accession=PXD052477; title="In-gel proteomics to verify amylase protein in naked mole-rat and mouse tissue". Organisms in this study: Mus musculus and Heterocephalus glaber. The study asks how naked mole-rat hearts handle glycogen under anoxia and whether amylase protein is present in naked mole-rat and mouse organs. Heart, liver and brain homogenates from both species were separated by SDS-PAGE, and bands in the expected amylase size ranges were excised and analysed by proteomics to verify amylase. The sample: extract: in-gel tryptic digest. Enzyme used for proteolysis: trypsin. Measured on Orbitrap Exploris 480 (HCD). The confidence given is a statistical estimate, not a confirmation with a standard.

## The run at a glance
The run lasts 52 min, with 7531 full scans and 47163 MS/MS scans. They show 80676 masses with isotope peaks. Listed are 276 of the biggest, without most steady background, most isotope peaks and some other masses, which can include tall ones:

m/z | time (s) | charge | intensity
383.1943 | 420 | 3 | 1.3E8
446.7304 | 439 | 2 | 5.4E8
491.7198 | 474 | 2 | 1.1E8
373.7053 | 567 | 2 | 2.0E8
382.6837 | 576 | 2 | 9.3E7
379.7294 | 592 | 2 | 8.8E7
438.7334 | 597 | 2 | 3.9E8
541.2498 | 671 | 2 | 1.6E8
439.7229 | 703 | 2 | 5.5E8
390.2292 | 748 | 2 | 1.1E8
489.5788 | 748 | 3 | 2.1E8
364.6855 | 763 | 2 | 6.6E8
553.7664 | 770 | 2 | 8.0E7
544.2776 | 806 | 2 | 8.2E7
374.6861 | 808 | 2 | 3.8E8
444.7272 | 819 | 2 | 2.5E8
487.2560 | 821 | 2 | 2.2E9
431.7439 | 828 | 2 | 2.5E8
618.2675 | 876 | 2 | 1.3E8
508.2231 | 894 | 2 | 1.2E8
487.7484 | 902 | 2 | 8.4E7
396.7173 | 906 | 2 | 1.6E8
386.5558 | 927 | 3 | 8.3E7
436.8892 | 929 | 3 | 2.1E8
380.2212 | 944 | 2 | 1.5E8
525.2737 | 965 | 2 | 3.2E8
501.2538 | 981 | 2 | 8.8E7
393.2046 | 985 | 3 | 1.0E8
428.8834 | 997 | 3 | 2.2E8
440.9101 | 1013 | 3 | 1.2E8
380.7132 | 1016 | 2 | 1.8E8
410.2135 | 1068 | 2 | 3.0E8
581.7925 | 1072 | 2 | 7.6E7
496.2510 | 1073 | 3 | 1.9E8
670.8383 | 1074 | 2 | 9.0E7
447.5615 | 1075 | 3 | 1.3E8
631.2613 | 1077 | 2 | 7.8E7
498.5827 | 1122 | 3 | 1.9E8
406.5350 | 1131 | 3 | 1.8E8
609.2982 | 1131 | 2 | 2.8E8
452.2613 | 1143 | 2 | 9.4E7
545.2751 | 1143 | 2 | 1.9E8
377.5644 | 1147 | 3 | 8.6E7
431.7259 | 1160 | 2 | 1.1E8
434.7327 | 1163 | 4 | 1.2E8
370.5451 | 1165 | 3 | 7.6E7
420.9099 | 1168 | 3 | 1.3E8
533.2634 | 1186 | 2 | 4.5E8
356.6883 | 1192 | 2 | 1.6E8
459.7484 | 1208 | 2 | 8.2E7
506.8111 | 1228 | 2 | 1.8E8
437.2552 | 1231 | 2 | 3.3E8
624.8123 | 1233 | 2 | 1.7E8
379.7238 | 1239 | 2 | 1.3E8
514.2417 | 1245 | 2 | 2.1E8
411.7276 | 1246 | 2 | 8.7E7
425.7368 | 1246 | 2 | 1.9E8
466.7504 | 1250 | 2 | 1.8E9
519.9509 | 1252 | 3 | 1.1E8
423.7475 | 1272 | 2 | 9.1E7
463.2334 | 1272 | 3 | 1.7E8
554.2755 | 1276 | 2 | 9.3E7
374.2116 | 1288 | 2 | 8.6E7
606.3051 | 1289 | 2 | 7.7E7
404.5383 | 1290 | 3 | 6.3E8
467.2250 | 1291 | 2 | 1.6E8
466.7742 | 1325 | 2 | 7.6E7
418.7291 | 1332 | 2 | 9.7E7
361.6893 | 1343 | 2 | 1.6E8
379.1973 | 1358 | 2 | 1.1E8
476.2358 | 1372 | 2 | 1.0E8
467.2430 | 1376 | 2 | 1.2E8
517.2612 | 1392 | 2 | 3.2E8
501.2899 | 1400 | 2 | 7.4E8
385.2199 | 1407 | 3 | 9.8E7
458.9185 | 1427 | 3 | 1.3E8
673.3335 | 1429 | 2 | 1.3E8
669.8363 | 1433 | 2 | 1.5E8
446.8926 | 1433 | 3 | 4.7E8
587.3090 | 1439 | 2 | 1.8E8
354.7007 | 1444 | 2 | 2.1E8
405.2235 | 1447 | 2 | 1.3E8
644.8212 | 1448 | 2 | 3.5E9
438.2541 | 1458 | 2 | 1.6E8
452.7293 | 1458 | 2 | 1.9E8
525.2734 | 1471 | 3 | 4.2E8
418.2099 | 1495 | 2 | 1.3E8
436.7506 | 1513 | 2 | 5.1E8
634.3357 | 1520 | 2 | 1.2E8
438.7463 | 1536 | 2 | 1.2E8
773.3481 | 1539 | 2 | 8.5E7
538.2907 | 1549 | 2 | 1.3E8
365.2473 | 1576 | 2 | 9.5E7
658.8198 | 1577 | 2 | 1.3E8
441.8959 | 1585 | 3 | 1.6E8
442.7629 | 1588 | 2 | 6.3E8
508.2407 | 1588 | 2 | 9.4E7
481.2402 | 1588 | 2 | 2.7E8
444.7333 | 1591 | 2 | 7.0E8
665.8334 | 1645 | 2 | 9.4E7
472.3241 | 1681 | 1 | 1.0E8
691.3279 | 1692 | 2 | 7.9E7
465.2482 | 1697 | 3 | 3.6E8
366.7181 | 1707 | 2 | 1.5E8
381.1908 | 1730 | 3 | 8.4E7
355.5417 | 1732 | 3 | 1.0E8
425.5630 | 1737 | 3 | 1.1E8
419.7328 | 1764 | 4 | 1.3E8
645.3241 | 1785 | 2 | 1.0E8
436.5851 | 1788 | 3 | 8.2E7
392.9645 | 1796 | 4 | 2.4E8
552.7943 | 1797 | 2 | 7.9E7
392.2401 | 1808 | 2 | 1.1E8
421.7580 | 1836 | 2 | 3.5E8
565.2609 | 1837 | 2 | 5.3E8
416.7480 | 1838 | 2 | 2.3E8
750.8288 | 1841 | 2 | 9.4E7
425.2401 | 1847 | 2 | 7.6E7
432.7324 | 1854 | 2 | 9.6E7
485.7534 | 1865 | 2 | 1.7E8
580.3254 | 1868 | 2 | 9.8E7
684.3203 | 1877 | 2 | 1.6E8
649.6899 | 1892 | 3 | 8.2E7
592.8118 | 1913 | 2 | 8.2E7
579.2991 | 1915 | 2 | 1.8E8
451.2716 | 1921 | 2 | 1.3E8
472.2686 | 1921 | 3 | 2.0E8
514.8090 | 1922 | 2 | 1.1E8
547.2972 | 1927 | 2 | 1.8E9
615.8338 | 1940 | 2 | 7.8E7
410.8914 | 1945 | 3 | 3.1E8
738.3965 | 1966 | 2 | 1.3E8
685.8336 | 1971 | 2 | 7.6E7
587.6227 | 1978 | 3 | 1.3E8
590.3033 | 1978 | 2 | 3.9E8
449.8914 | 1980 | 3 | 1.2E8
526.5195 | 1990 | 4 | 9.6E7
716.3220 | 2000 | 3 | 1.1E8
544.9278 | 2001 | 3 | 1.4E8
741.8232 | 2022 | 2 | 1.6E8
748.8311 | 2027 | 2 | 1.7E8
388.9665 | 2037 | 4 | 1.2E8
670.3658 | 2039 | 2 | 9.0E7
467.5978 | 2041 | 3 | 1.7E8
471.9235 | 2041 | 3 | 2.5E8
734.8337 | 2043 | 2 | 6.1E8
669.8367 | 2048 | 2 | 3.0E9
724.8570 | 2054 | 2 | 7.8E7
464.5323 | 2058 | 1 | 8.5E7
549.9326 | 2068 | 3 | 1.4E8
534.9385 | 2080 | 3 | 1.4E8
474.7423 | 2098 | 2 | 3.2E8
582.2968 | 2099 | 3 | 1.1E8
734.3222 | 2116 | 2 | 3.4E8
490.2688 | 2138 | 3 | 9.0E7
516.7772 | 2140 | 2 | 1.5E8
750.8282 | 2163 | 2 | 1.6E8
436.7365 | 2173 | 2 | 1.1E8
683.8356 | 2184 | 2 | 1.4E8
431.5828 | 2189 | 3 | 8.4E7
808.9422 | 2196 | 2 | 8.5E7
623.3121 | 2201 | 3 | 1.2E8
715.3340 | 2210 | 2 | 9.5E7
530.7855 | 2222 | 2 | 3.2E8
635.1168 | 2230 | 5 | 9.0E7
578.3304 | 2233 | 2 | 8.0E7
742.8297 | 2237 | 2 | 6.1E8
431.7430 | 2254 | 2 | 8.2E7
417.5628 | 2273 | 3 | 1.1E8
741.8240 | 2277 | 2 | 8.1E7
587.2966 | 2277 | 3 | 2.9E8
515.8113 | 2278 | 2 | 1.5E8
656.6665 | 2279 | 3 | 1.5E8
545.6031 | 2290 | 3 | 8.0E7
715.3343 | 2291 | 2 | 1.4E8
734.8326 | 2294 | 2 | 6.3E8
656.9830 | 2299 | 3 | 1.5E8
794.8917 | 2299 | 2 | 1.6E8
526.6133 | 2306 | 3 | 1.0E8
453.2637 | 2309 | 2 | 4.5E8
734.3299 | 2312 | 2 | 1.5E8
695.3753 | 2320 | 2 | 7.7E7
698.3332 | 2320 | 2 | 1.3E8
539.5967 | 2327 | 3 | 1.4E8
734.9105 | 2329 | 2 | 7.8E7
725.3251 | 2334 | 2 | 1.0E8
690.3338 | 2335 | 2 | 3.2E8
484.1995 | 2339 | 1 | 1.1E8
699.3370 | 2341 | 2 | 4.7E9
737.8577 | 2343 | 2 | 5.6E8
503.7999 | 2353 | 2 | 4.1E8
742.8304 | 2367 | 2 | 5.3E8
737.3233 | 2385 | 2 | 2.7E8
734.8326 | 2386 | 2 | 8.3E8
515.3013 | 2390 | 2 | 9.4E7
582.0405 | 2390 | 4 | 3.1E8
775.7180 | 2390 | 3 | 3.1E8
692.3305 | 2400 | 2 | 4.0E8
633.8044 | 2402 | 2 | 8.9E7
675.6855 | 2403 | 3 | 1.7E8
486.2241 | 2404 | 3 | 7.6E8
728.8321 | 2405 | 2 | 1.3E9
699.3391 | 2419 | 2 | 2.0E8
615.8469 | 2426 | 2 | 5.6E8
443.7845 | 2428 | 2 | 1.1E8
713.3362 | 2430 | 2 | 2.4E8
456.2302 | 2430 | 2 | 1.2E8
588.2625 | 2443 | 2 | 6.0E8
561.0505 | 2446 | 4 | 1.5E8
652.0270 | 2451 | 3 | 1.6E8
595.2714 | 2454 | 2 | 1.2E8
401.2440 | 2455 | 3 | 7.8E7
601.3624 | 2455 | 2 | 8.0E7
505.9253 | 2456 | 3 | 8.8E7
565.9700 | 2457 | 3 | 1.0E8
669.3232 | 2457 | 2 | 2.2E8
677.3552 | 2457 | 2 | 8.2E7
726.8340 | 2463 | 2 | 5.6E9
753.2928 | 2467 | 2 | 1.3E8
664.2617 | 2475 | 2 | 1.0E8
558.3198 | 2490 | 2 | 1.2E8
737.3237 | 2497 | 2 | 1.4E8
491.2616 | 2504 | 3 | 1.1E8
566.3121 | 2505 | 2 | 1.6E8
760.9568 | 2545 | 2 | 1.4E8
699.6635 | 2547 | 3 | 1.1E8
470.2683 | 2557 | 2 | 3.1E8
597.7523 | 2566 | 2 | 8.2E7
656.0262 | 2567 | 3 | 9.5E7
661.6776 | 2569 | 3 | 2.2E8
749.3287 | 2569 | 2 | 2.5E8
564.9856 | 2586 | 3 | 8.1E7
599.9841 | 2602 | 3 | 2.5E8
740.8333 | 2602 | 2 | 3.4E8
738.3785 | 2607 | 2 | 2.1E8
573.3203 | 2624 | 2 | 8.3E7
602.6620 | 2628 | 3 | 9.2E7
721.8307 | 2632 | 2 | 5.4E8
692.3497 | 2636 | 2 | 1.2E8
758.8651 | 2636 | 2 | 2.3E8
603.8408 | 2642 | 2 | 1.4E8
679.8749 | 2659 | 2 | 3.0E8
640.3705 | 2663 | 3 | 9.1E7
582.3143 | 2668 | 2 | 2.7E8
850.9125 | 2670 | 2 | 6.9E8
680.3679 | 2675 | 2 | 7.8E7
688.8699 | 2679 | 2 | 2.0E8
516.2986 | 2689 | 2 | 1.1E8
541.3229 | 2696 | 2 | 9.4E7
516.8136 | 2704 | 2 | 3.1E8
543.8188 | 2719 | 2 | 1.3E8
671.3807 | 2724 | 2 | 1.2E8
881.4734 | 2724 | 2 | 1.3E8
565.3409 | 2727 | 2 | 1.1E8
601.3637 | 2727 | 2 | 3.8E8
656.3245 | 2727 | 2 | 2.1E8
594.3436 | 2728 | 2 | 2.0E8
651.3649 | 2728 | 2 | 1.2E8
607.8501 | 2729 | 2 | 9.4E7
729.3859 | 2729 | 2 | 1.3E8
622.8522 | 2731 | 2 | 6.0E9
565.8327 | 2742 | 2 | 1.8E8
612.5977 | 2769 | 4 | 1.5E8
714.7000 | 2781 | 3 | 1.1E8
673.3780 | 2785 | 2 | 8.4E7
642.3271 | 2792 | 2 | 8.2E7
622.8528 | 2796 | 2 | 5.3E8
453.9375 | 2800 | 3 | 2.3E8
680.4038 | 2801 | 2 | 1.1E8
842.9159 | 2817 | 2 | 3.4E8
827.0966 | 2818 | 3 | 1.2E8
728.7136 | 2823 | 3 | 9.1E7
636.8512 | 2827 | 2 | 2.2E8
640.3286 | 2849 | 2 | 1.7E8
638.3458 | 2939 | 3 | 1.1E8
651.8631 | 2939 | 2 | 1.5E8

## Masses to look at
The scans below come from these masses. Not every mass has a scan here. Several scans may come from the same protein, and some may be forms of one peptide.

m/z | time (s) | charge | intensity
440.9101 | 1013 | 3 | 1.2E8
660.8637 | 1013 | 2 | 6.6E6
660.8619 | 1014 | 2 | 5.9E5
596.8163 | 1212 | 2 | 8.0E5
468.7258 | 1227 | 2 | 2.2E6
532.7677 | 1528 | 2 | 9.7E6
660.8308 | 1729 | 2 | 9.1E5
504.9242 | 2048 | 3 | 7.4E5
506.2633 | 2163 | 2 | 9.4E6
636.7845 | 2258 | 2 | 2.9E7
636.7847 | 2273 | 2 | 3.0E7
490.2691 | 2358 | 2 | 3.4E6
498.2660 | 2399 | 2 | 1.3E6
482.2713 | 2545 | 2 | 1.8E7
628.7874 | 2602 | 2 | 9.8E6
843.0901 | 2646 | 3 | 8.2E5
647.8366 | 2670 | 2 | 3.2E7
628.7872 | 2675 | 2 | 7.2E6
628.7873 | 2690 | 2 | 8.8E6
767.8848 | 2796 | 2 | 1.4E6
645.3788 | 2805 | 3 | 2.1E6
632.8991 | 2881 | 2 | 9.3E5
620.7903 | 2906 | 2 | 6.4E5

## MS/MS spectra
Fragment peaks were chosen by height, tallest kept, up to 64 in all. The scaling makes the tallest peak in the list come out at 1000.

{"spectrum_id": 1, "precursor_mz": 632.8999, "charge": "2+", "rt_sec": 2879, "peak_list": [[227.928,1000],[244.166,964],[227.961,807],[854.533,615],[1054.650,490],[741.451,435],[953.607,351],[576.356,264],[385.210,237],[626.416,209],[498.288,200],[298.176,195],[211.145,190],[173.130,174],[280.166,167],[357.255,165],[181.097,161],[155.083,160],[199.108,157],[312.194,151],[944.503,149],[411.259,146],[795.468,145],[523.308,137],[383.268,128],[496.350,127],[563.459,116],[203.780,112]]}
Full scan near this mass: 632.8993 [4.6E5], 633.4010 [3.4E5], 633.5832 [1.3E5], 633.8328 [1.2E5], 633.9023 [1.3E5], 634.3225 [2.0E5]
Proposed sequence: LPTVIDGVLLPK - 0.95
From: Carboxylic ester hydrolase (CES1, A0A0P6J660, Heterocephalus glaber)
Assigned peaks: 181.097 [int(PT-H2O)] | 199.108 [int(PT)] | 211.145 [b2] | 244.166 [y2] | 280.166 [int(PTV-H2O)] | 298.176 [int(PTV)] | 312.194 [b3] | 357.255 [y3] | 383.268 [a4] | 385.210 [int(VIDG)] | 411.259 [b4] | 576.356 [y11++] | 626.416 [y6] | 741.451 [y7] | 795.468 [b8] | 854.533 [y8] | 953.607 [y9] | 1054.650 [y10]

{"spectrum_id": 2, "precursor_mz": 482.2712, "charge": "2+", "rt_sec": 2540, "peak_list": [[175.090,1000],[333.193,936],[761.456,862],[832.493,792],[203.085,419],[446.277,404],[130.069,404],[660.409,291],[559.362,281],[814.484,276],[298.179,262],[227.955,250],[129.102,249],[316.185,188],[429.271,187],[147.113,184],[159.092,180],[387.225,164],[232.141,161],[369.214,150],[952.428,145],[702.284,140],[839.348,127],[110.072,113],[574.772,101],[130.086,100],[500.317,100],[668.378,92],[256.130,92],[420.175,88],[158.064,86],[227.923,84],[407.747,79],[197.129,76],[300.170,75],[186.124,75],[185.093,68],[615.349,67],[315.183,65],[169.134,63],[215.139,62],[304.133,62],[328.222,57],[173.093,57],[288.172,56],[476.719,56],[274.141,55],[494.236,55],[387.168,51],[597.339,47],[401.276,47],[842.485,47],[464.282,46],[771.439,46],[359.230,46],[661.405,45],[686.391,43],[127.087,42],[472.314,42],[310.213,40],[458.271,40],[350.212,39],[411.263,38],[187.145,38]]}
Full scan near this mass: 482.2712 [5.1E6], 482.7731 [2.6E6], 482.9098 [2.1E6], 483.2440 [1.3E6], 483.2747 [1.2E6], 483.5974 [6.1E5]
Proposed sequence: MATTLLWK - 0.99
From: Carboxylic ester hydrolase (CES1, A0A0P6J660, Heterocephalus glaber)
Assigned peaks: 129.102 [y1-H2O] | 130.086 [y1-NH3] | 147.113 [y1] | 159.092 [immonium W] | 173.093 [int(AT)] | 175.090 [a2] | 187.145 [int(TL-CO)] | 197.129 [int(TL-H2O)] | 203.085 [b2] | 215.139 [int(TL)] | 256.130 [int(ATT-H2O)] | 274.141 [int(ATT)] | 300.170 [int(LW)] | 304.133 [b3] | 310.213 [int(TLL-H2O)] | 315.183 [y2-H2O] | 316.185 [int(TTL)] | 328.222 [int(TLL)] | 333.193 [y2] | 387.168 [b4-H2O] | 387.225 [int(ATTL)] | 407.747 [y7-H2O++] | 429.271 [int(TTLL)] | 446.277 [y3] | 559.362 [y4] | 660.409 [y5] | 761.456 [y6] | 814.484 [y7-H2O] | 832.493 [y7]

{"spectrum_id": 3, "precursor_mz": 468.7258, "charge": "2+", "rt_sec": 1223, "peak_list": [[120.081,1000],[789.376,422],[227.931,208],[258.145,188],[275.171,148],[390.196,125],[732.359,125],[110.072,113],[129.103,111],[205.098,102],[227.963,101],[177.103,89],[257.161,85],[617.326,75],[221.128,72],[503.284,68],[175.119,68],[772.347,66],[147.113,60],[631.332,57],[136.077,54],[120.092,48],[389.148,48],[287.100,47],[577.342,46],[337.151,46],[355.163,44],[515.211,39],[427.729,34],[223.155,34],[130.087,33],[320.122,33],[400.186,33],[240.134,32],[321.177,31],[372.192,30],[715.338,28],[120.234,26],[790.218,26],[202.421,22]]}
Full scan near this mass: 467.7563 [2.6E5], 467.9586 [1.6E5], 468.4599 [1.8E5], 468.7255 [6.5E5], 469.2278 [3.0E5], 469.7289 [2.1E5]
Proposed sequence: FGDNLDQK - 0.99
From: Carboxylic ester hydrolase (CES1, A0A0P6J660, Heterocephalus glaber)
Assigned peaks: 120.081 [immonium F] | 129.103 [y1-H2O] | 130.087 [y1-NH3] | 147.113 [y1] | 177.103 [a2] | 205.098 [b2] | 257.161 [y2-H2O] | 258.145 [y2-NH3] | 275.171 [y2] | 287.100 [int(GDN)] | 320.122 [b3] | 372.192 [y3-H2O] | 390.196 [y3] | 400.186 [int(GDNL)] | 503.284 [y4] | 617.326 [y5] | 732.359 [y6] | 772.347 [y7-NH3] | 789.376 [y7]

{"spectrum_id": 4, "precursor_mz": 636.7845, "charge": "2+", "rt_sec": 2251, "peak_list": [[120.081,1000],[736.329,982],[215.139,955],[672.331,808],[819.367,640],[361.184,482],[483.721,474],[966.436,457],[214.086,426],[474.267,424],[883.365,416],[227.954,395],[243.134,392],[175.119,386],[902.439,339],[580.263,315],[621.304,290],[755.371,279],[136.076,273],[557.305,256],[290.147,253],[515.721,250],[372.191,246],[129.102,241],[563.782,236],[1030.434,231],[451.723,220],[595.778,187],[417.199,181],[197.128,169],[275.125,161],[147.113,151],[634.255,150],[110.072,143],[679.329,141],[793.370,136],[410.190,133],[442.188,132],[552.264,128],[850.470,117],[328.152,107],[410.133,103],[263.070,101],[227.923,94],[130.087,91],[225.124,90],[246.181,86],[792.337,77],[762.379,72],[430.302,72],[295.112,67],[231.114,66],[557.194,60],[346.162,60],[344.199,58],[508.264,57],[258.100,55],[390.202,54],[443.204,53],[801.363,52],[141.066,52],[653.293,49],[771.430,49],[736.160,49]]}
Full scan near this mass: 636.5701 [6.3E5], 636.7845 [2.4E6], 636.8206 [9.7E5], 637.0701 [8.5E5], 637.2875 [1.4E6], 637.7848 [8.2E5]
Proposed sequence: ELFM[Oxidation]DM[Oxidation]LADR - 0.99
From: Carboxylic ester hydrolase (CES1, A0A0P6J660, Heterocephalus glaber)
Assigned peaks: 120.081 [immonium F] | 175.119 [y1] | 215.139 [a2] | 225.124 [b2-H2O] | 243.134 [b2] | 263.070 [int(M[Oxidation]D)] | 290.147 [y2] | 295.112 [int(FM[Oxidation])] | 361.184 [y3] | 372.191 [b3-H2O] | 390.202 [b3] | 410.190 [y7-CH4SO++] | 442.188 [y7++] | 474.267 [y4] | 483.721 [y8-CH4SO++] | 515.721 [y8++] | 557.305 [y5-CH4SO] | 621.304 [y5] | 634.255 [b5-H2O] | 672.331 [y6-CH4SO] | 736.329 [y6] | 819.367 [y7-CH4SO] | 883.365 [y7] | 966.436 [y8-CH4SO] | 1030.434 [y8]

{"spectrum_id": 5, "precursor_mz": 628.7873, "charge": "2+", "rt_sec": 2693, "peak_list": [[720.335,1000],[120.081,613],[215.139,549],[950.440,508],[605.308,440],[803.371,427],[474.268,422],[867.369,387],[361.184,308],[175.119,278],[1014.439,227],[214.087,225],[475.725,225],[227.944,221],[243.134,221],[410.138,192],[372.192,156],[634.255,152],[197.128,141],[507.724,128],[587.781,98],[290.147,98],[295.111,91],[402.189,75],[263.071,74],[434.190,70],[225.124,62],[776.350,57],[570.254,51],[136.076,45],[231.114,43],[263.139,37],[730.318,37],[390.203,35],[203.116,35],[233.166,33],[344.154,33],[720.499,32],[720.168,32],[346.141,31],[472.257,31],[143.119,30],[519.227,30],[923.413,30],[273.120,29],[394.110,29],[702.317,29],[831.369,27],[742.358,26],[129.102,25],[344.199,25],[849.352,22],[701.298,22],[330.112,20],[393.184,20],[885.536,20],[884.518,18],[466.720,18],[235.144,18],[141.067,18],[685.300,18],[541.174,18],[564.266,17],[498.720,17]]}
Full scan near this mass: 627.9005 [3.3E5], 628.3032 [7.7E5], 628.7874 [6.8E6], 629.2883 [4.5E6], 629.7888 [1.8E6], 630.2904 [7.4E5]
Against scan 4, this peptide measures about 15.99 Da lighter. Shared peaks include scan 4's b2, b3, y1, y2, y3 and y4. Moved by the same mass, divided by the ion's charge: scan 4's y5 to 605.308, y6 to 720.335, y7 to 867.369, y7++ to 434.190, y8 to 1014.439.
Proposed sequence: ELFM[Oxidation]DMLADR - 0.99
From: Carboxylic ester hydrolase (CES1, A0A0P6J660, Heterocephalus glaber)
Assigned peaks: 120.081 [immonium F] | 175.119 [y1] | 215.139 [a2] | 225.124 [b2-H2O] | 243.134 [b2] | 263.071 [int(M[Oxidation]D)] | 273.120 [y2-NH3] | 290.147 [y2] | 295.111 [int(FM[Oxidation])] | 344.154 [y3-NH3] | 361.184 [y3] | 372.192 [b3-H2O] | 390.203 [b3] | 394.110 [int(M[Oxidation]DM)] | 402.189 [y7-CH4SO++] | 410.138 [int(FM[Oxidation]D)] | 434.190 [y7++] | 474.268 [y4] | 475.725 [y8-CH4SO++] | 498.720 [y8-H2O++] | 507.724 [y8++] | 519.227 [b4-H2O] | 564.266 [y9++] | 605.308 [y5] | 634.255 [b5-H2O] | 720.335 [y6] | 803.371 [y7-CH4SO] | 867.369 [y7] | 950.440 [y8-CH4SO] | 1014.439 [y8]

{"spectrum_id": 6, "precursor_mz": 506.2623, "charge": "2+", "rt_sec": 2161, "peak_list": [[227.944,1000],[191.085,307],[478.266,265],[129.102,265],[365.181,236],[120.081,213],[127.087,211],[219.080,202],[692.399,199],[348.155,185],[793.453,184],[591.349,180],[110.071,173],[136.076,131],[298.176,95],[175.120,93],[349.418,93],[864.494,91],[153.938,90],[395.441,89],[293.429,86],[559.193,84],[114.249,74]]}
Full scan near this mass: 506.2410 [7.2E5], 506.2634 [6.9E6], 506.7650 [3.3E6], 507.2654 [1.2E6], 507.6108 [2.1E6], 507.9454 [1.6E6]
Proposed sequence: M[Oxidation]ATTLLW[Dioxidation]K - 0.90
From: Carboxylic ester hydrolase (CES1, A0A0P6J660, Heterocephalus glaber)
Assigned peaks: 129.102 [y1-H2O] | 191.085 [a2] | 219.080 [b2] | 348.155 [y2-NH3] | 365.181 [y2] | 478.266 [y3] | 591.349 [y4] | 692.399 [y5] | 793.453 [y6]

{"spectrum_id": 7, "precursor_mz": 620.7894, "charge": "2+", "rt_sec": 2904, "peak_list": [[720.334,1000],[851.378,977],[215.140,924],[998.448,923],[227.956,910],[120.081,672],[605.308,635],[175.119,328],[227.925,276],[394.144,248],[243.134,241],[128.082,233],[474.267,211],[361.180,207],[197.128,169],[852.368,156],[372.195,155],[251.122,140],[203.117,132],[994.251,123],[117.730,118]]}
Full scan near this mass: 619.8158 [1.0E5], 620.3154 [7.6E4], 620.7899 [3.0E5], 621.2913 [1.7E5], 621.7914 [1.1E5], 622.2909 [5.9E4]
Relative to scan 5, the neutral mass is about 16.00 Da lighter. The peaks in common include that scan's b2, y1, y3, y4, y5 and y6. Shifted by that mass: scan 5's y7 to 851.378, y8 to 998.448.
Proposed sequence: ELFMDMLADR - 0.99
From: Carboxylic ester hydrolase (CES1, A0A0P6J660, Heterocephalus glaber)
Assigned peaks: 120.081 [immonium F] | 175.119 [y1] | 215.140 [a2] | 243.134 [b2] | 361.180 [y3] | 372.195 [b3-H2O] | 394.144 [int(FMD)] | 474.267 [y4] | 605.308 [y5] | 720.334 [y6] | 851.378 [y7] | 998.448 [y8]

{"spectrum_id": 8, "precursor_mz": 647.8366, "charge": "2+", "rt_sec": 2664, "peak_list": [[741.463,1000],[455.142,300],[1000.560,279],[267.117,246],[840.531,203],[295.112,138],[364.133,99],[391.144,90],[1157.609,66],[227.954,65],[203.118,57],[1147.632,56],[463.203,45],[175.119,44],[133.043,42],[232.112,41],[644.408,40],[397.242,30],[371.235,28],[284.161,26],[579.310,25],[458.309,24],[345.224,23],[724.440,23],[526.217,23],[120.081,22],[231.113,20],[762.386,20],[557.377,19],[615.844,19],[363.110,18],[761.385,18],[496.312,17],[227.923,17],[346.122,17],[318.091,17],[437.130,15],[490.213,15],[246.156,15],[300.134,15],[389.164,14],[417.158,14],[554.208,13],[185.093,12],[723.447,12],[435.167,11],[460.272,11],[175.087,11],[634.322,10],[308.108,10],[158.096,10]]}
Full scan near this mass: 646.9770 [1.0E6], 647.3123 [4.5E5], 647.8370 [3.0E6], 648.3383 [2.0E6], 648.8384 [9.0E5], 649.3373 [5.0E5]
Proposed sequence: M[Oxidation]FC[Carbamidomethyl]VPSVIVAR - 0.99
From: Carboxylic ester hydrolase (CES1, A0A0P6J660, Heterocephalus glaber)
Assigned peaks: 120.081 [immonium F] | 133.043 [immonium C(cam)] | 175.119 [y1] | 185.093 [int(PS)] | 231.113 [b2-CH4SO] | 246.156 [y2] | 267.117 [a2] | 284.161 [int(VPS)] | 295.112 [b2] | 308.108 [int(FC[Carbamidomethyl])] | 345.224 [y3] | 371.235 [y7++] | 391.144 [b3-CH4SO] | 397.242 [int(PSVI)] | 437.130 [b3-H2O] | 455.142 [b3] | 458.309 [y4] | 490.213 [b4-CH4SO] | 496.312 [int(PSVIV)] | 526.217 [a4] | 554.208 [b4] | 557.377 [y5] | 644.408 [y6] | 723.447 [y7-H2O] | 724.440 [y7-NH3] | 741.463 [y7] | 840.531 [y8] | 1000.560 [y9] | 1147.632 [y10]

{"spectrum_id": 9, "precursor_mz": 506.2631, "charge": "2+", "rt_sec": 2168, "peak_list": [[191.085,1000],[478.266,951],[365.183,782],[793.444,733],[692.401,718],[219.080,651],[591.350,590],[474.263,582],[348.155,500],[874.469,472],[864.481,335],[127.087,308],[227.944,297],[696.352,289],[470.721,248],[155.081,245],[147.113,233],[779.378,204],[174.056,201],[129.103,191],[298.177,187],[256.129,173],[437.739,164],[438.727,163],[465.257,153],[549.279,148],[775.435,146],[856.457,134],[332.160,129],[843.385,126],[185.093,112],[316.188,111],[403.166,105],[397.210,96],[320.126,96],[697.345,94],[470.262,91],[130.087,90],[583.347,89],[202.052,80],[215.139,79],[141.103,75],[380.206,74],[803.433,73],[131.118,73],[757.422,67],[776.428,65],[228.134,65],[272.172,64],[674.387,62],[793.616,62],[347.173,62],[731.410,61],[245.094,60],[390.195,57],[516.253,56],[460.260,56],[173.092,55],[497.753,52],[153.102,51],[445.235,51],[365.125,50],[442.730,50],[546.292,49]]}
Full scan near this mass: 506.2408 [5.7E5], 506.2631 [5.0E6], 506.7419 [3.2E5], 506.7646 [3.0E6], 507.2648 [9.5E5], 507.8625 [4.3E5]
The same precursor as scan 6 and at about the same time. Recurring here: that scan's b2, y2, y3, y4, y5 and y6.
Proposed sequence: M[Oxidation]ATTLLW[Dioxidation]K - 0.90
From: Carboxylic ester hydrolase (CES1, A0A0P6J660, Heterocephalus glaber)
Assigned peaks: 129.103 [y1-H2O] | 130.087 [y1-NH3] | 147.113 [y1] | 155.081 [b2-CH4SO] | 173.092 [int(AT)] | 191.085 [a2] | 215.139 [int(TL)] | 219.080 [b2] | 256.129 [b3-CH4SO] | 298.177 [int(TTL-H2O)] | 316.188 [int(TTL)] | 320.126 [b3] | 332.160 [int(LW[Dioxidation])] | 347.173 [y2-H2O] | 348.155 [y2-NH3] | 365.183 [y2] | 403.166 [b4-H2O] | 470.262 [b5-CH4SO] | 474.263 [prec-CH4SO++] | 478.266 [y3] | 497.753 [prec-NH3++] | 516.253 [b5-H2O] | 546.292 [int(TLLW[Dioxidation])] | 583.347 [b6-CH4SO] | 591.350 [y4] | 674.387 [y5-H2O] | 692.401 [y5] | 775.435 [y6-H2O] | 793.444 [y6] | 864.481 [y7]

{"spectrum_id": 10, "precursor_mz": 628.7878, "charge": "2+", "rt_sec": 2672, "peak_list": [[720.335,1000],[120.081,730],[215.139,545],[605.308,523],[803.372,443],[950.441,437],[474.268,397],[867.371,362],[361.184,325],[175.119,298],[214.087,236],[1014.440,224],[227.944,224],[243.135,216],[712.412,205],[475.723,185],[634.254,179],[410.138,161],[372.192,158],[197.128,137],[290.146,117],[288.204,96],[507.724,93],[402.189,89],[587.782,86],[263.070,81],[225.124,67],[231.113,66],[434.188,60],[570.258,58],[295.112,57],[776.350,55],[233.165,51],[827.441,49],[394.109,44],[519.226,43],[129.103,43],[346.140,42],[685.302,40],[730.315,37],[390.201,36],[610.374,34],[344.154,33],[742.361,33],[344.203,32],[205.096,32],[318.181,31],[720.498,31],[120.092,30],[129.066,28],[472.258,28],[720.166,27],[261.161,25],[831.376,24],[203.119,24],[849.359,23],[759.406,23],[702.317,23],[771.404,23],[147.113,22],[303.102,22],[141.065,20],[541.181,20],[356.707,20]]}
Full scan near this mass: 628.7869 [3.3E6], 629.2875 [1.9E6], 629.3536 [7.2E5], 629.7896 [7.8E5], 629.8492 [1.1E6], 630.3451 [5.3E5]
Same precursor as scan 5 and at about the same time. Recurring here: scan 5's y3, y4, y5, y6, y7, y7++, y8 and y8++.
Proposed sequence: ELFM[Oxidation]DMLADR - 0.99
From: Carboxylic ester hydrolase (CES1, A0A0P6J660, Heterocephalus glaber)
Assigned peaks: 120.081 [immonium F] | 175.119 [y1] | 215.139 [a2] | 225.124 [b2-H2O] | 233.165 [int(LF-CO)] | 243.135 [b2] | 261.161 [int(LF)] | 263.070 [int(M[Oxidation]D)] | 290.146 [y2] | 295.112 [int(FM[Oxidation])] | 344.154 [y3-NH3] | 361.184 [y3] | 372.192 [b3-H2O] | 390.201 [b3] | 394.109 [int(M[Oxidation]DM)] | 402.189 [y7-CH4SO++] | 410.138 [int(FM[Oxidation]D)] | 434.188 [y7++] | 474.268 [y4] | 475.723 [y8-CH4SO++] | 507.724 [y8++] | 519.226 [b4-H2O] | 541.181 [int(FM[Oxidation]DM)] | 605.308 [y5] | 634.254 [b5-H2O] | 720.335 [y6] | 803.372 [y7-CH4SO] | 849.359 [y7-H2O] | 867.371 [y7] | 950.441 [y8-CH4SO] | 1014.440 [y8]

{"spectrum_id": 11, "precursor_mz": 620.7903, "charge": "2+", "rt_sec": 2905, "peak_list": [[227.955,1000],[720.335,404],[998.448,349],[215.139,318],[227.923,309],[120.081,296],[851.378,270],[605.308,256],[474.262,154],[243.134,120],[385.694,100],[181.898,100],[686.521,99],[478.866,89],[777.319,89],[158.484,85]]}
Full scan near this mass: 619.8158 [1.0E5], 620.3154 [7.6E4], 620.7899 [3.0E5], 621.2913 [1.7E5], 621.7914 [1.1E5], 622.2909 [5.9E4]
Same precursor as scan 7 and at about the same time. The peaks in common include that scan's b2, y4, y5, y6, y7 and y8.
Proposed sequence: ELFMDMLADR - 0.99
From: Carboxylic ester hydrolase (CES1, A0A0P6J660, Heterocephalus glaber)
Assigned peaks: 120.081 [immonium F] | 215.139 [a2] | 243.134 [b2] | 474.262 [y4] | 605.308 [y5] | 720.335 [y6] | 851.378 [y7] | 998.448 [y8]

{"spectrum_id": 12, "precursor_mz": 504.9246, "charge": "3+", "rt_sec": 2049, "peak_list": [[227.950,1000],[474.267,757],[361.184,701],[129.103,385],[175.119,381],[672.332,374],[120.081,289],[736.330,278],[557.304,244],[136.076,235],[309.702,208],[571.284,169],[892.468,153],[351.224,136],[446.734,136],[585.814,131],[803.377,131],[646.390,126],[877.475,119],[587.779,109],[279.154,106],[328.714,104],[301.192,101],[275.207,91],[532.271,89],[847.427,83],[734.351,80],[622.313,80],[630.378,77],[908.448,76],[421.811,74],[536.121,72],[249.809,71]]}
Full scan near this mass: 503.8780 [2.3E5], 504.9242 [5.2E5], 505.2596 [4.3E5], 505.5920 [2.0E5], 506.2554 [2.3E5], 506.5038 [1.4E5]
Against scan 4, this peptide measures about 240.20 Da heavier. Recurring here: that scan's y1, y3, y4 and y6.
Proposed sequence: KKELFMDM[Oxidation]LADR - 0.99
From: Carboxylic ester hydrolase (CES1, A0A0P6J660, Heterocephalus glaber)
Assigned peaks: 120.081 [immonium F] | 129.103 [b2++] | 175.119 [y1] | 361.184 [y3] | 446.734 [b7++] | 474.267 [y4] | 557.304 [y5-CH4SO] | 646.390 [b5] | 672.332 [y6-CH4SO] | 736.330 [y6] | 803.377 [y7-CH4SO] | 892.468 [b7]

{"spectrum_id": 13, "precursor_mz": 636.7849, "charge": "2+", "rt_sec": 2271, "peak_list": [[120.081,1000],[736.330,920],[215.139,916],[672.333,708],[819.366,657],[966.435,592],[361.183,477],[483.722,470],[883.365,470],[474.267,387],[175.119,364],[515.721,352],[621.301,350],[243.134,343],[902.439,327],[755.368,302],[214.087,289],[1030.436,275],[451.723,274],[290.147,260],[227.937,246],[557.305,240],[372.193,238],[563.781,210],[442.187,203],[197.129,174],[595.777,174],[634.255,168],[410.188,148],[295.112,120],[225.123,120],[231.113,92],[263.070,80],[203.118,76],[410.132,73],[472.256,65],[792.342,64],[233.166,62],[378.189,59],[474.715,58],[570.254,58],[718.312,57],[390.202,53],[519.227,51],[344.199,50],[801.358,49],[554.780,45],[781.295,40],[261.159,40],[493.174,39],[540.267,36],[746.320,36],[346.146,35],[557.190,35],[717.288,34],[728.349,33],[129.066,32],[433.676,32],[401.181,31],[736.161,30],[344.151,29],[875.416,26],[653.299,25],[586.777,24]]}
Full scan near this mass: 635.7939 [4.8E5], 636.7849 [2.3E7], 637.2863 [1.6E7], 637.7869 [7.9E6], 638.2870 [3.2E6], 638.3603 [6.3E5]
Same precursor as scan 4 and at about the same time. Recurring here: scan 4's y3, y4, y5, y6, y7, y7++, y8 and y8++.
Proposed sequence: ELFM[Oxidation]DM[Oxidation]LADR - 0.99
From: Carboxylic ester hydrolase (CES1, A0A0P6J660, Heterocephalus glaber)
Assigned peaks: 120.081 [immonium F] | 175.119 [y1] | 215.139 [a2] | 225.123 [b2-H2O] | 233.166 [int(LF-CO)] | 243.134 [b2] | 261.159 [int(LF)] | 263.070 [int(M[Oxidation]D)] | 290.147 [y2] | 295.112 [int(FM[Oxidation])] | 361.183 [y3] | 372.193 [b3-H2O] | 390.202 [b3] | 410.188 [y7-CH4SO++] | 433.676 [y7-NH3++] | 442.187 [y7++] | 474.267 [y4] | 483.722 [y8-CH4SO++] | 515.721 [y8++] | 519.227 [b4-H2O] | 557.305 [y5-CH4SO] | 621.301 [y5] | 634.255 [b5-H2O] | 672.333 [y6-CH4SO] | 736.330 [y6] | 781.295 [b6-H2O] | 819.366 [y7-CH4SO] | 883.365 [y7] | 966.435 [y8-CH4SO] | 1030.436 [y8]

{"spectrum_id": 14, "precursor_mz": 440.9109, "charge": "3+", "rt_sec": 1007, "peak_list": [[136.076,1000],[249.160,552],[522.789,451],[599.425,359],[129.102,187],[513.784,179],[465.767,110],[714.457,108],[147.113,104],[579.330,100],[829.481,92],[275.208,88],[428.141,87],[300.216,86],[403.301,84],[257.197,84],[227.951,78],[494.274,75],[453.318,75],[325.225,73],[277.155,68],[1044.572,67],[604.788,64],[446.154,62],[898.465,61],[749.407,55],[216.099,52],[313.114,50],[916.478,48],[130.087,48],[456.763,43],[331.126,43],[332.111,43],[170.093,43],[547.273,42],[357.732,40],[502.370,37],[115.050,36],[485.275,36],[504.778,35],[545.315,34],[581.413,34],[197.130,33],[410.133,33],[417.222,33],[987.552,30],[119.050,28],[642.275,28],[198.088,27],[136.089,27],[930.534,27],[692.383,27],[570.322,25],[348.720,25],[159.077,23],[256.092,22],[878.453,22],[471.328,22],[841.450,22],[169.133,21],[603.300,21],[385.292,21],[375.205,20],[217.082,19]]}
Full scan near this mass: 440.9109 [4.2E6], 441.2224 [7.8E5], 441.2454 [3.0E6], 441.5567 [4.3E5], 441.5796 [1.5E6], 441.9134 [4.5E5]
Proposed sequence: YLGGTDDPVKKK - 0.99
From: Carboxylic ester hydrolase (CES1, A0A0P6J660, Heterocephalus glaber)
Assigned peaks: 115.050 [int(GG)] | 129.102 [y1-H2O] | 130.087 [y1-NH3] | 136.076 [immonium Y] | 147.113 [y1] | 159.077 [int(GT)] | 169.133 [int(PV-CO)] | 197.130 [int(PV)] | 198.088 [int(GGT-H2O)] | 216.099 [int(GGT)] | 217.082 [int(TD)] | 249.160 [a2] | 257.197 [y2-H2O] | 275.208 [y2] | 277.155 [b2] | 300.216 [y5++] | 325.225 [int(PVK)] | 331.126 [int(GGTD)] | 332.111 [int(TDD)] | 348.720 [y6-H2O++] | 357.732 [y6++] | 385.292 [y3-H2O] | 403.301 [y3] | 453.318 [int(PVKK)] | 456.763 [y8-H2O++] | 465.767 [y8++] | 485.275 [y9-H2O++] | 494.274 [y9++] | 502.370 [y4] | 513.784 [y10-H2O++] | 522.789 [y10++] | 570.322 [y11-H2O++] | 579.330 [y11++] | 599.425 [y5] | 714.457 [y6] | 829.481 [y7] | 930.534 [y8] | 987.552 [y9] | 1044.572 [y10]

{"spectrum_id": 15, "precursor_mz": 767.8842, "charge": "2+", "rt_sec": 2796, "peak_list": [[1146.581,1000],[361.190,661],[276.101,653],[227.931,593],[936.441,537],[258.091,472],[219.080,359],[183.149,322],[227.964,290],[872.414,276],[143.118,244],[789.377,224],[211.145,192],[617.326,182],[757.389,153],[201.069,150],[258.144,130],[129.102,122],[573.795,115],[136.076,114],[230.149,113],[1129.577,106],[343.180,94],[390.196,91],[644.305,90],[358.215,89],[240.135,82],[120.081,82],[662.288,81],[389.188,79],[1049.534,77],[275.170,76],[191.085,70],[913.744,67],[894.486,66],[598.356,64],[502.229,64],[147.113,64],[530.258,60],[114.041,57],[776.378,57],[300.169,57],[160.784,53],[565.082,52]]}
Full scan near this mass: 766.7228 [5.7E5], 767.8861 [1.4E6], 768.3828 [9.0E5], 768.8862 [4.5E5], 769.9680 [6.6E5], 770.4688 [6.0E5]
Against scan 3, the neutral mass is about 598.32 Da heavier. Shared peaks include that scan's y1, y2, y3, y5 and y7.
Proposed sequence: MSGIPIFGDNLDQK - 0.99
From: Carboxylic ester hydrolase (CES1, A0A0P6J660, Heterocephalus glaber)
Assigned peaks: 120.081 [immonium F] | 129.102 [y1-H2O] | 147.113 [y1] | 183.149 [int(IP-CO)] | 191.085 [a2] | 201.069 [b2-H2O] | 211.145 [int(IP)] | 219.080 [b2] | 258.091 [b3-H2O] | 258.144 [y2-NH3] | 275.170 [y2] | 276.101 [b3] | 358.215 [int(PIF)] | 361.190 [a4] | 389.188 [b4] | 390.196 [y3] | 530.258 [int(PIFGD)] | 573.795 [y10++] | 617.326 [y5] | 644.305 [int(PIFGDN)] | 789.377 [y7] | 936.441 [y8] | 1049.534 [y9] | 1146.581 [y10]

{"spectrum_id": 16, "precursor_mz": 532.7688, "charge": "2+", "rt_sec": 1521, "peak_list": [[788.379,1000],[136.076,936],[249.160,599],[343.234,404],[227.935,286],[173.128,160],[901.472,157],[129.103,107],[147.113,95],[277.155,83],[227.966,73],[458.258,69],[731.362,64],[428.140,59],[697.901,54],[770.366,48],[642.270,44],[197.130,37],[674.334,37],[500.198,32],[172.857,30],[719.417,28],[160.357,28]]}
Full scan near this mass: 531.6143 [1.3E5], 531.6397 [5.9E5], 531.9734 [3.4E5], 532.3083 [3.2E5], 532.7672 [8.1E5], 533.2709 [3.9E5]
Relative to scan 14, the neutral mass is about 256.19 Da lighter. Shared peaks include scan 14's b2 and y1. Moved by the same mass: that scan's y5 to 343.234 (y3 here), y6 to 458.258 (y4 here), y8 to 674.334 (y6 here), y9 to 731.362 (y7 here), y10 to 788.379 (y8 here).
Proposed sequence: YLGGTDDPVK - 0.99
From: Carboxylic ester hydrolase (CES1, A0A0P6J660, Heterocephalus glaber)
Assigned peaks: 129.103 [y1-H2O] | 136.076 [immonium Y] | 147.113 [y1] | 197.130 [int(PV)] | 249.160 [a2] | 277.155 [b2] | 343.234 [y3] | 458.258 [y4] | 674.334 [y6] | 731.362 [y7] | 770.366 [y8-H2O] | 788.379 [y8] | 901.472 [y9]

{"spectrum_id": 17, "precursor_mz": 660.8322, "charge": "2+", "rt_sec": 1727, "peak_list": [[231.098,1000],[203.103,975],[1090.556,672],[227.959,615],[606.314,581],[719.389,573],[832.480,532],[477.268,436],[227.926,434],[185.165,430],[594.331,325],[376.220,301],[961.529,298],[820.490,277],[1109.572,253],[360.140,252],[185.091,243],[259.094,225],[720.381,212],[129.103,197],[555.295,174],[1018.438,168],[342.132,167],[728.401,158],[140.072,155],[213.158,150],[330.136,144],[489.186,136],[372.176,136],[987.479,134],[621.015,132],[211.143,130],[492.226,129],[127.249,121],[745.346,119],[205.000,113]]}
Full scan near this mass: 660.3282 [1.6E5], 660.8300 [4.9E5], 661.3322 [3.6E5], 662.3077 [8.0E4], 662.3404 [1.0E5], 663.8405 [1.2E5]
Proposed sequence: TEEELLETTQK - 0.99
From: Carboxylic ester hydrolase (CES1, A0A0P6J660, Heterocephalus glaber)
Assigned peaks: 129.103 [y1-H2O] | 203.103 [a2] | 231.098 [b2] | 259.094 [int(EE)] | 342.132 [b3-H2O] | 360.140 [b3] | 372.176 [int(EEL)] | 376.220 [y3] | 477.268 [y4] | 489.186 [b4] | 606.314 [y5] | 719.389 [y6] | 832.480 [y7] | 961.529 [y8] | 1090.556 [y9]

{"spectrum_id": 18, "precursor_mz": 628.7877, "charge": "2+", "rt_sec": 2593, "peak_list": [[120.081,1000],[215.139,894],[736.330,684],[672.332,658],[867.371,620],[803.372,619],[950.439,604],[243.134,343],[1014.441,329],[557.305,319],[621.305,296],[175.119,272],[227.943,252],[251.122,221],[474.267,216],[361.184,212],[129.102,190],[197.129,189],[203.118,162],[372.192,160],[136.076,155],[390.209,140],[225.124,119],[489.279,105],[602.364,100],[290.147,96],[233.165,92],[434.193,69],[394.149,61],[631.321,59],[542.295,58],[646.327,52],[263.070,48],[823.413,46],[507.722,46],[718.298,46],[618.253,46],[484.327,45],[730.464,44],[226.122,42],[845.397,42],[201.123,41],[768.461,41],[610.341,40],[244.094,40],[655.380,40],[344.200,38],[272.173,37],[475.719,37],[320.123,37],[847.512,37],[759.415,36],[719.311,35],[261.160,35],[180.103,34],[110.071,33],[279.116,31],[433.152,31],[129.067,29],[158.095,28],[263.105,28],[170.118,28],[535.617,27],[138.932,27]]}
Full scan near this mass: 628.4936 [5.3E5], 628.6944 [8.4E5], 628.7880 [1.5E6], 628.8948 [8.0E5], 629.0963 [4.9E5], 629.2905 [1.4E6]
Same precursor as scan 10. A modification may sit on another residue here, which would move the fragments between the two sites. Recurring here: scan 10's y1, y2, y3, y4, y7, y7++, y8 and y8++.
Proposed sequence: ELFMDM[Oxidation]LADR - 0.99
From: Carboxylic ester hydrolase (CES1, A0A0P6J660, Heterocephalus glaber)
Assigned peaks: 120.081 [immonium F] | 158.095 [y1-NH3] | 175.119 [y1] | 215.139 [a2] | 225.124 [b2-H2O] | 233.165 [int(LF-CO)] | 243.134 [b2] | 251.122 [int(FM-CO)] | 261.160 [int(LF)] | 263.070 [int(DM[Oxidation])] | 279.116 [int(FM)] | 290.147 [y2] | 361.184 [y3] | 372.192 [b3-H2O] | 434.193 [y7++] | 474.267 [y4] | 507.722 [y8++] | 557.305 [y5-CH4SO] | 621.305 [y5] | 672.332 [y6-CH4SO] | 719.311 [y6-NH3] | 736.330 [y6] | 803.372 [y7-CH4SO] | 867.371 [y7] | 950.439 [y8-CH4SO] | 1014.441 [y8]

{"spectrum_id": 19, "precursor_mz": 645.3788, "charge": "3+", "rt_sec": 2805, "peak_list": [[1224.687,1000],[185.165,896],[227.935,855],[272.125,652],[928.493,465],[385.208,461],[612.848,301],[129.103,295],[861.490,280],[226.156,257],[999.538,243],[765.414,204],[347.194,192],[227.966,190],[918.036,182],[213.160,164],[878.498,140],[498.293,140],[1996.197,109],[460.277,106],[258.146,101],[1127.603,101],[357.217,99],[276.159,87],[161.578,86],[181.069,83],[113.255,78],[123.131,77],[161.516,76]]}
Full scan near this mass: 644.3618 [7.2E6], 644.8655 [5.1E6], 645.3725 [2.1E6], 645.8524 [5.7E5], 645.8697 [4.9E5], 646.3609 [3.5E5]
Proposed sequence: VIDGVLLPKAPEEILAEK - 0.99
From: Carboxylic ester hydrolase (CES1, A0A0P6J660, Heterocephalus glaber)
Assigned peaks: 129.103 [y1-H2O] | 185.165 [a2] | 213.160 [b2] | 226.156 [int(PK)] | 258.146 [y2-H2O] | 272.125 [int(DGV)] | 276.159 [y2] | 347.194 [y3] | 357.217 [a4] | 385.208 [b4] | 460.277 [y4] | 612.848 [y11++] | 861.490 [y16++] | 918.036 [y17++] | 928.493 [y8] | 999.538 [y9] | 1224.687 [y11]

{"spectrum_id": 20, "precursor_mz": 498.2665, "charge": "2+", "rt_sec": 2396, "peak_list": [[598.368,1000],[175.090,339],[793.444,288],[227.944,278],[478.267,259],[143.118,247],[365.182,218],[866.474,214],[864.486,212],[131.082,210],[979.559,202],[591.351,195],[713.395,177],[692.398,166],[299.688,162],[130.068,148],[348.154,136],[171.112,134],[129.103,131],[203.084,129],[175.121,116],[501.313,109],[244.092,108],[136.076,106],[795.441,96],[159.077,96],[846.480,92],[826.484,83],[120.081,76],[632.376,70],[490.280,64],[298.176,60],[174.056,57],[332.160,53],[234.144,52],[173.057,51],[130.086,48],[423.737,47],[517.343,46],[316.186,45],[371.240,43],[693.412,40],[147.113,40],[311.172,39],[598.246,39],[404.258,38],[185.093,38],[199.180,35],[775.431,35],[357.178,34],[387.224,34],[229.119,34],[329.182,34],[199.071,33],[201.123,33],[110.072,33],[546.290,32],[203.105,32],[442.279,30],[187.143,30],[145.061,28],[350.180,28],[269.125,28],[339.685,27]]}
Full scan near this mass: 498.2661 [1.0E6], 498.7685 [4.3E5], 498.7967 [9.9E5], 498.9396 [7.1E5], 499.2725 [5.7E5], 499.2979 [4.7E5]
Relative to scan 6, the neutral mass is about 15.99 Da lighter. Shared peaks include scan 6's y2, y3, y4, y5 and y6. Moved by the same mass: that scan's b2 to 203.084.
Proposed sequence: MATTLLW[Dioxidation]K - 0.90
From: Carboxylic ester hydrolase (CES1, A0A0P6J660, Heterocephalus glaber)
Assigned peaks: 129.103 [y1-H2O] | 130.086 [y1-NH3] | 147.113 [y1] | 175.090 [a2] | 203.084 [b2] | 298.176 [int(TTL-H2O)] | 316.186 [int(TTL)] | 348.154 [y2-NH3] | 365.182 [y2] | 387.224 [int(ATTL)] | 423.737 [y7-H2O++] | 478.267 [y3] | 546.290 [int(TLLW[Dioxidation])] | 591.351 [y4] | 692.398 [y5] | 775.431 [y6-H2O] | 793.444 [y6] | 846.480 [y7-H2O] | 864.486 [y7]

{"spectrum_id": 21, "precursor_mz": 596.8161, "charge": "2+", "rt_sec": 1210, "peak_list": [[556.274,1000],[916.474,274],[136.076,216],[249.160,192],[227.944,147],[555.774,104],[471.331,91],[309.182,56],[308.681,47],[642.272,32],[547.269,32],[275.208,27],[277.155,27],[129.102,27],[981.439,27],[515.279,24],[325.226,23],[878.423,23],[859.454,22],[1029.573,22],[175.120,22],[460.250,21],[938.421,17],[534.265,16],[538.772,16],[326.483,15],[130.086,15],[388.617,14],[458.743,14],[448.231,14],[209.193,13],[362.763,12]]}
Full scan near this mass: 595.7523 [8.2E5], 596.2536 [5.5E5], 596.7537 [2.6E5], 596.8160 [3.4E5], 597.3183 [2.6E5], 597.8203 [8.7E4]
Compared with scan 14, the neutral mass is about 128.09 Da lighter. Recurring here: scan 14's b2 and y2. Moved by the same mass, divided by the ion's charge: that scan's y5 to 471.331 (y4 here), y9 to 859.454 (y8 here), y10 to 916.474 (y9 here), y10++ to 458.743 (y9++ here), y11++ to 515.279 (y10++ here).
Proposed sequence: YLGGTDDPVKK - 0.99
From: Carboxylic ester hydrolase (CES1, A0A0P6J660, Heterocephalus glaber)
Assigned peaks: 129.102 [y1-H2O] | 130.086 [y1-NH3] | 136.076 [immonium Y] | 249.160 [a2] | 275.208 [y2] | 277.155 [b2] | 325.226 [int(PVK)] | 458.743 [y9++] | 471.331 [y4] | 515.279 [y10++] | 859.454 [y8] | 916.474 [y9] | 1029.573 [y10]

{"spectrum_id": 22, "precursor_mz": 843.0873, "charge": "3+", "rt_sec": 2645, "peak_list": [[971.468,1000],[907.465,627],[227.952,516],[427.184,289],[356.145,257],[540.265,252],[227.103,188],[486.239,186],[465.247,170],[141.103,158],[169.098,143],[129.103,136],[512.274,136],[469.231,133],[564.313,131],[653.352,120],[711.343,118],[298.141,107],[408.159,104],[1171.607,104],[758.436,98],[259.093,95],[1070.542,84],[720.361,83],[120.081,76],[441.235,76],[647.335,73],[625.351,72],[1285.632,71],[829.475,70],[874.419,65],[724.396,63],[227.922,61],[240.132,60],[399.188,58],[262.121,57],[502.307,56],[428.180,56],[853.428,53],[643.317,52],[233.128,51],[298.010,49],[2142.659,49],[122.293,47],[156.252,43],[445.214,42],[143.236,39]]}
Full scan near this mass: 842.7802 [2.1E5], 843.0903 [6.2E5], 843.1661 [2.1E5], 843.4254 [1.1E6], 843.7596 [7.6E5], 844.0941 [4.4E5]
Proposed sequence: APEEILAEKNFNTVPYM[Oxidation]VGFNK - 0.99
From: Carboxylic ester hydrolase (CES1, A0A0P6J660, Heterocephalus glaber)
Assigned peaks: 120.081 [immonium F] | 129.103 [y1-H2O] | 141.103 [a2] | 169.098 [b2] | 227.103 [int(PE)] | 233.128 [y4++] | 259.093 [int(EE)] | 262.121 [int(NF)] | 298.141 [b3] | 356.145 [int(PEE)] | 399.188 [a4] | 408.159 [int(PYM[Oxidation])] | 427.184 [b4] | 465.247 [y4] | 469.231 [int(PEEI)] | 486.239 [y8++] | 512.274 [a5] | 540.265 [b5] | 564.313 [y5] | 643.317 [y11++] | 653.352 [b6] | 711.343 [y6] | 720.361 [b13-H2O++] | 724.396 [b7] | 853.428 [b8] | 874.419 [y7] | 907.465 [y8-CH4SO] | 971.468 [y8] | 1070.542 [y9] | 1285.632 [y11]

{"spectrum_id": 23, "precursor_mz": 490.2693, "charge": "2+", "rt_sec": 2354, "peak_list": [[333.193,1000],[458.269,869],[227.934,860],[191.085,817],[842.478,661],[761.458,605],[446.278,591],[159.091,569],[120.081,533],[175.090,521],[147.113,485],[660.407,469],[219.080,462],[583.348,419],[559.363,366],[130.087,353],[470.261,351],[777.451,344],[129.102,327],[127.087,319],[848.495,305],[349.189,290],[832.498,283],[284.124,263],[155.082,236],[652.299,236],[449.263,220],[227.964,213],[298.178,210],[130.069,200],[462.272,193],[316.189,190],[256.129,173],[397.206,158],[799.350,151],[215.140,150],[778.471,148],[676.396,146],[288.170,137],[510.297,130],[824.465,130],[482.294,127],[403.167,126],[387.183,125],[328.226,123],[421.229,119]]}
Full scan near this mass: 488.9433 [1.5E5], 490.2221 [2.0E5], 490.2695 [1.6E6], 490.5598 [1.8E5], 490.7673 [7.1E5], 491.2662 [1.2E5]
Relative to scan 2, this peptide measures about 16.00 Da heavier. Shared peaks include scan 2's y1, y2, y3, y4, y5, y6 and y7. Shifted by that mass: scan 2's b2 to 219.080.
Proposed sequence: M[Oxidation]ATTLLWK - 0.99
From: Carboxylic ester hydrolase (CES1, A0A0P6J660, Heterocephalus glaber)
Assigned peaks: 129.102 [y1-H2O] | 130.087 [y1-NH3] | 147.113 [y1] | 155.082 [b2-CH4SO] | 159.091 [immonium W] | 191.085 [a2] | 219.080 [b2] | 256.129 [b3-CH4SO] | 298.178 [int(TTL-H2O)] | 316.189 [int(TTL)] | 328.226 [int(TLL)] | 333.193 [y2] | 403.167 [b4-H2O] | 446.278 [y3] | 458.269 [prec-CH4SO++] | 470.261 [b5-CH4SO] | 559.363 [y4] | 583.348 [b6-CH4SO] | 660.407 [y5] | 761.458 [y6] | 832.498 [y7]

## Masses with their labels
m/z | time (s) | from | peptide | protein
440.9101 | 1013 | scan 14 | YLGGTDDPVKKK | CES1
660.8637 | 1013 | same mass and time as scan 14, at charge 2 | YLGGTDDPVKKK | CES1
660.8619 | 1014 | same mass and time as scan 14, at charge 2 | YLGGTDDPVKKK | CES1
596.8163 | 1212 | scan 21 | YLGGTDDPVKK | CES1
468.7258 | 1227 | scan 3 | FGDNLDQK | CES1
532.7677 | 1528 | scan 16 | YLGGTDDPVK | CES1
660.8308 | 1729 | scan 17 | TEEELLETTQK | CES1
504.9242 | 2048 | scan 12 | KKELFMDM[Oxidation]LADR | CES1
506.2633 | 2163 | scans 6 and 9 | M[Oxidation]ATTLLW[Dioxidation]K | CES1
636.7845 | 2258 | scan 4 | ELFM[Oxidation]DM[Oxidation]LADR | CES1
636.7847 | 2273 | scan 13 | ELFM[Oxidation]DM[Oxidation]LADR | CES1
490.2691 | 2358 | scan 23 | M[Oxidation]ATTLLWK | CES1
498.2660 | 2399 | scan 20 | MATTLLW[Dioxidation]K | CES1
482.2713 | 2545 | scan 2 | MATTLLWK | CES1
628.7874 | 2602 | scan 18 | ELFMDM[Oxidation]LADR | CES1
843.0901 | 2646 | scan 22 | APEEILAEKNFNTVPYM[Oxidation]VGFNK | CES1
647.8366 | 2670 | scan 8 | M[Oxidation]FC[Carbamidomethyl]VPSVIVAR | CES1
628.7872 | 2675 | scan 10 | ELFM[Oxidation]DMLADR | CES1
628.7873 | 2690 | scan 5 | ELFM[Oxidation]DMLADR | CES1
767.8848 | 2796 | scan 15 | MSGIPIFGDNLDQK | CES1
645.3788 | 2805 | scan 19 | VIDGVLLPKAPEEILAEK | CES1
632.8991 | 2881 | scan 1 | LPTVIDGVLLPK | CES1
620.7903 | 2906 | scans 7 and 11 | ELFMDMLADR | CES1

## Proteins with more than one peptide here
- Scans 1, 2, 3, 4, 5, 6, 7, 8, 9, 10, 11, 12, 13, 14, 15, 16, 17, 18, 19, 20, 21, 22 and 23: 13 peptides of Carboxylic ester hydrolase (CES1, A0A0P6J660, Heterocephalus glaber). These scans cover residues 288-298, 317-350, 360-381 and 400-432 of its 564 residues.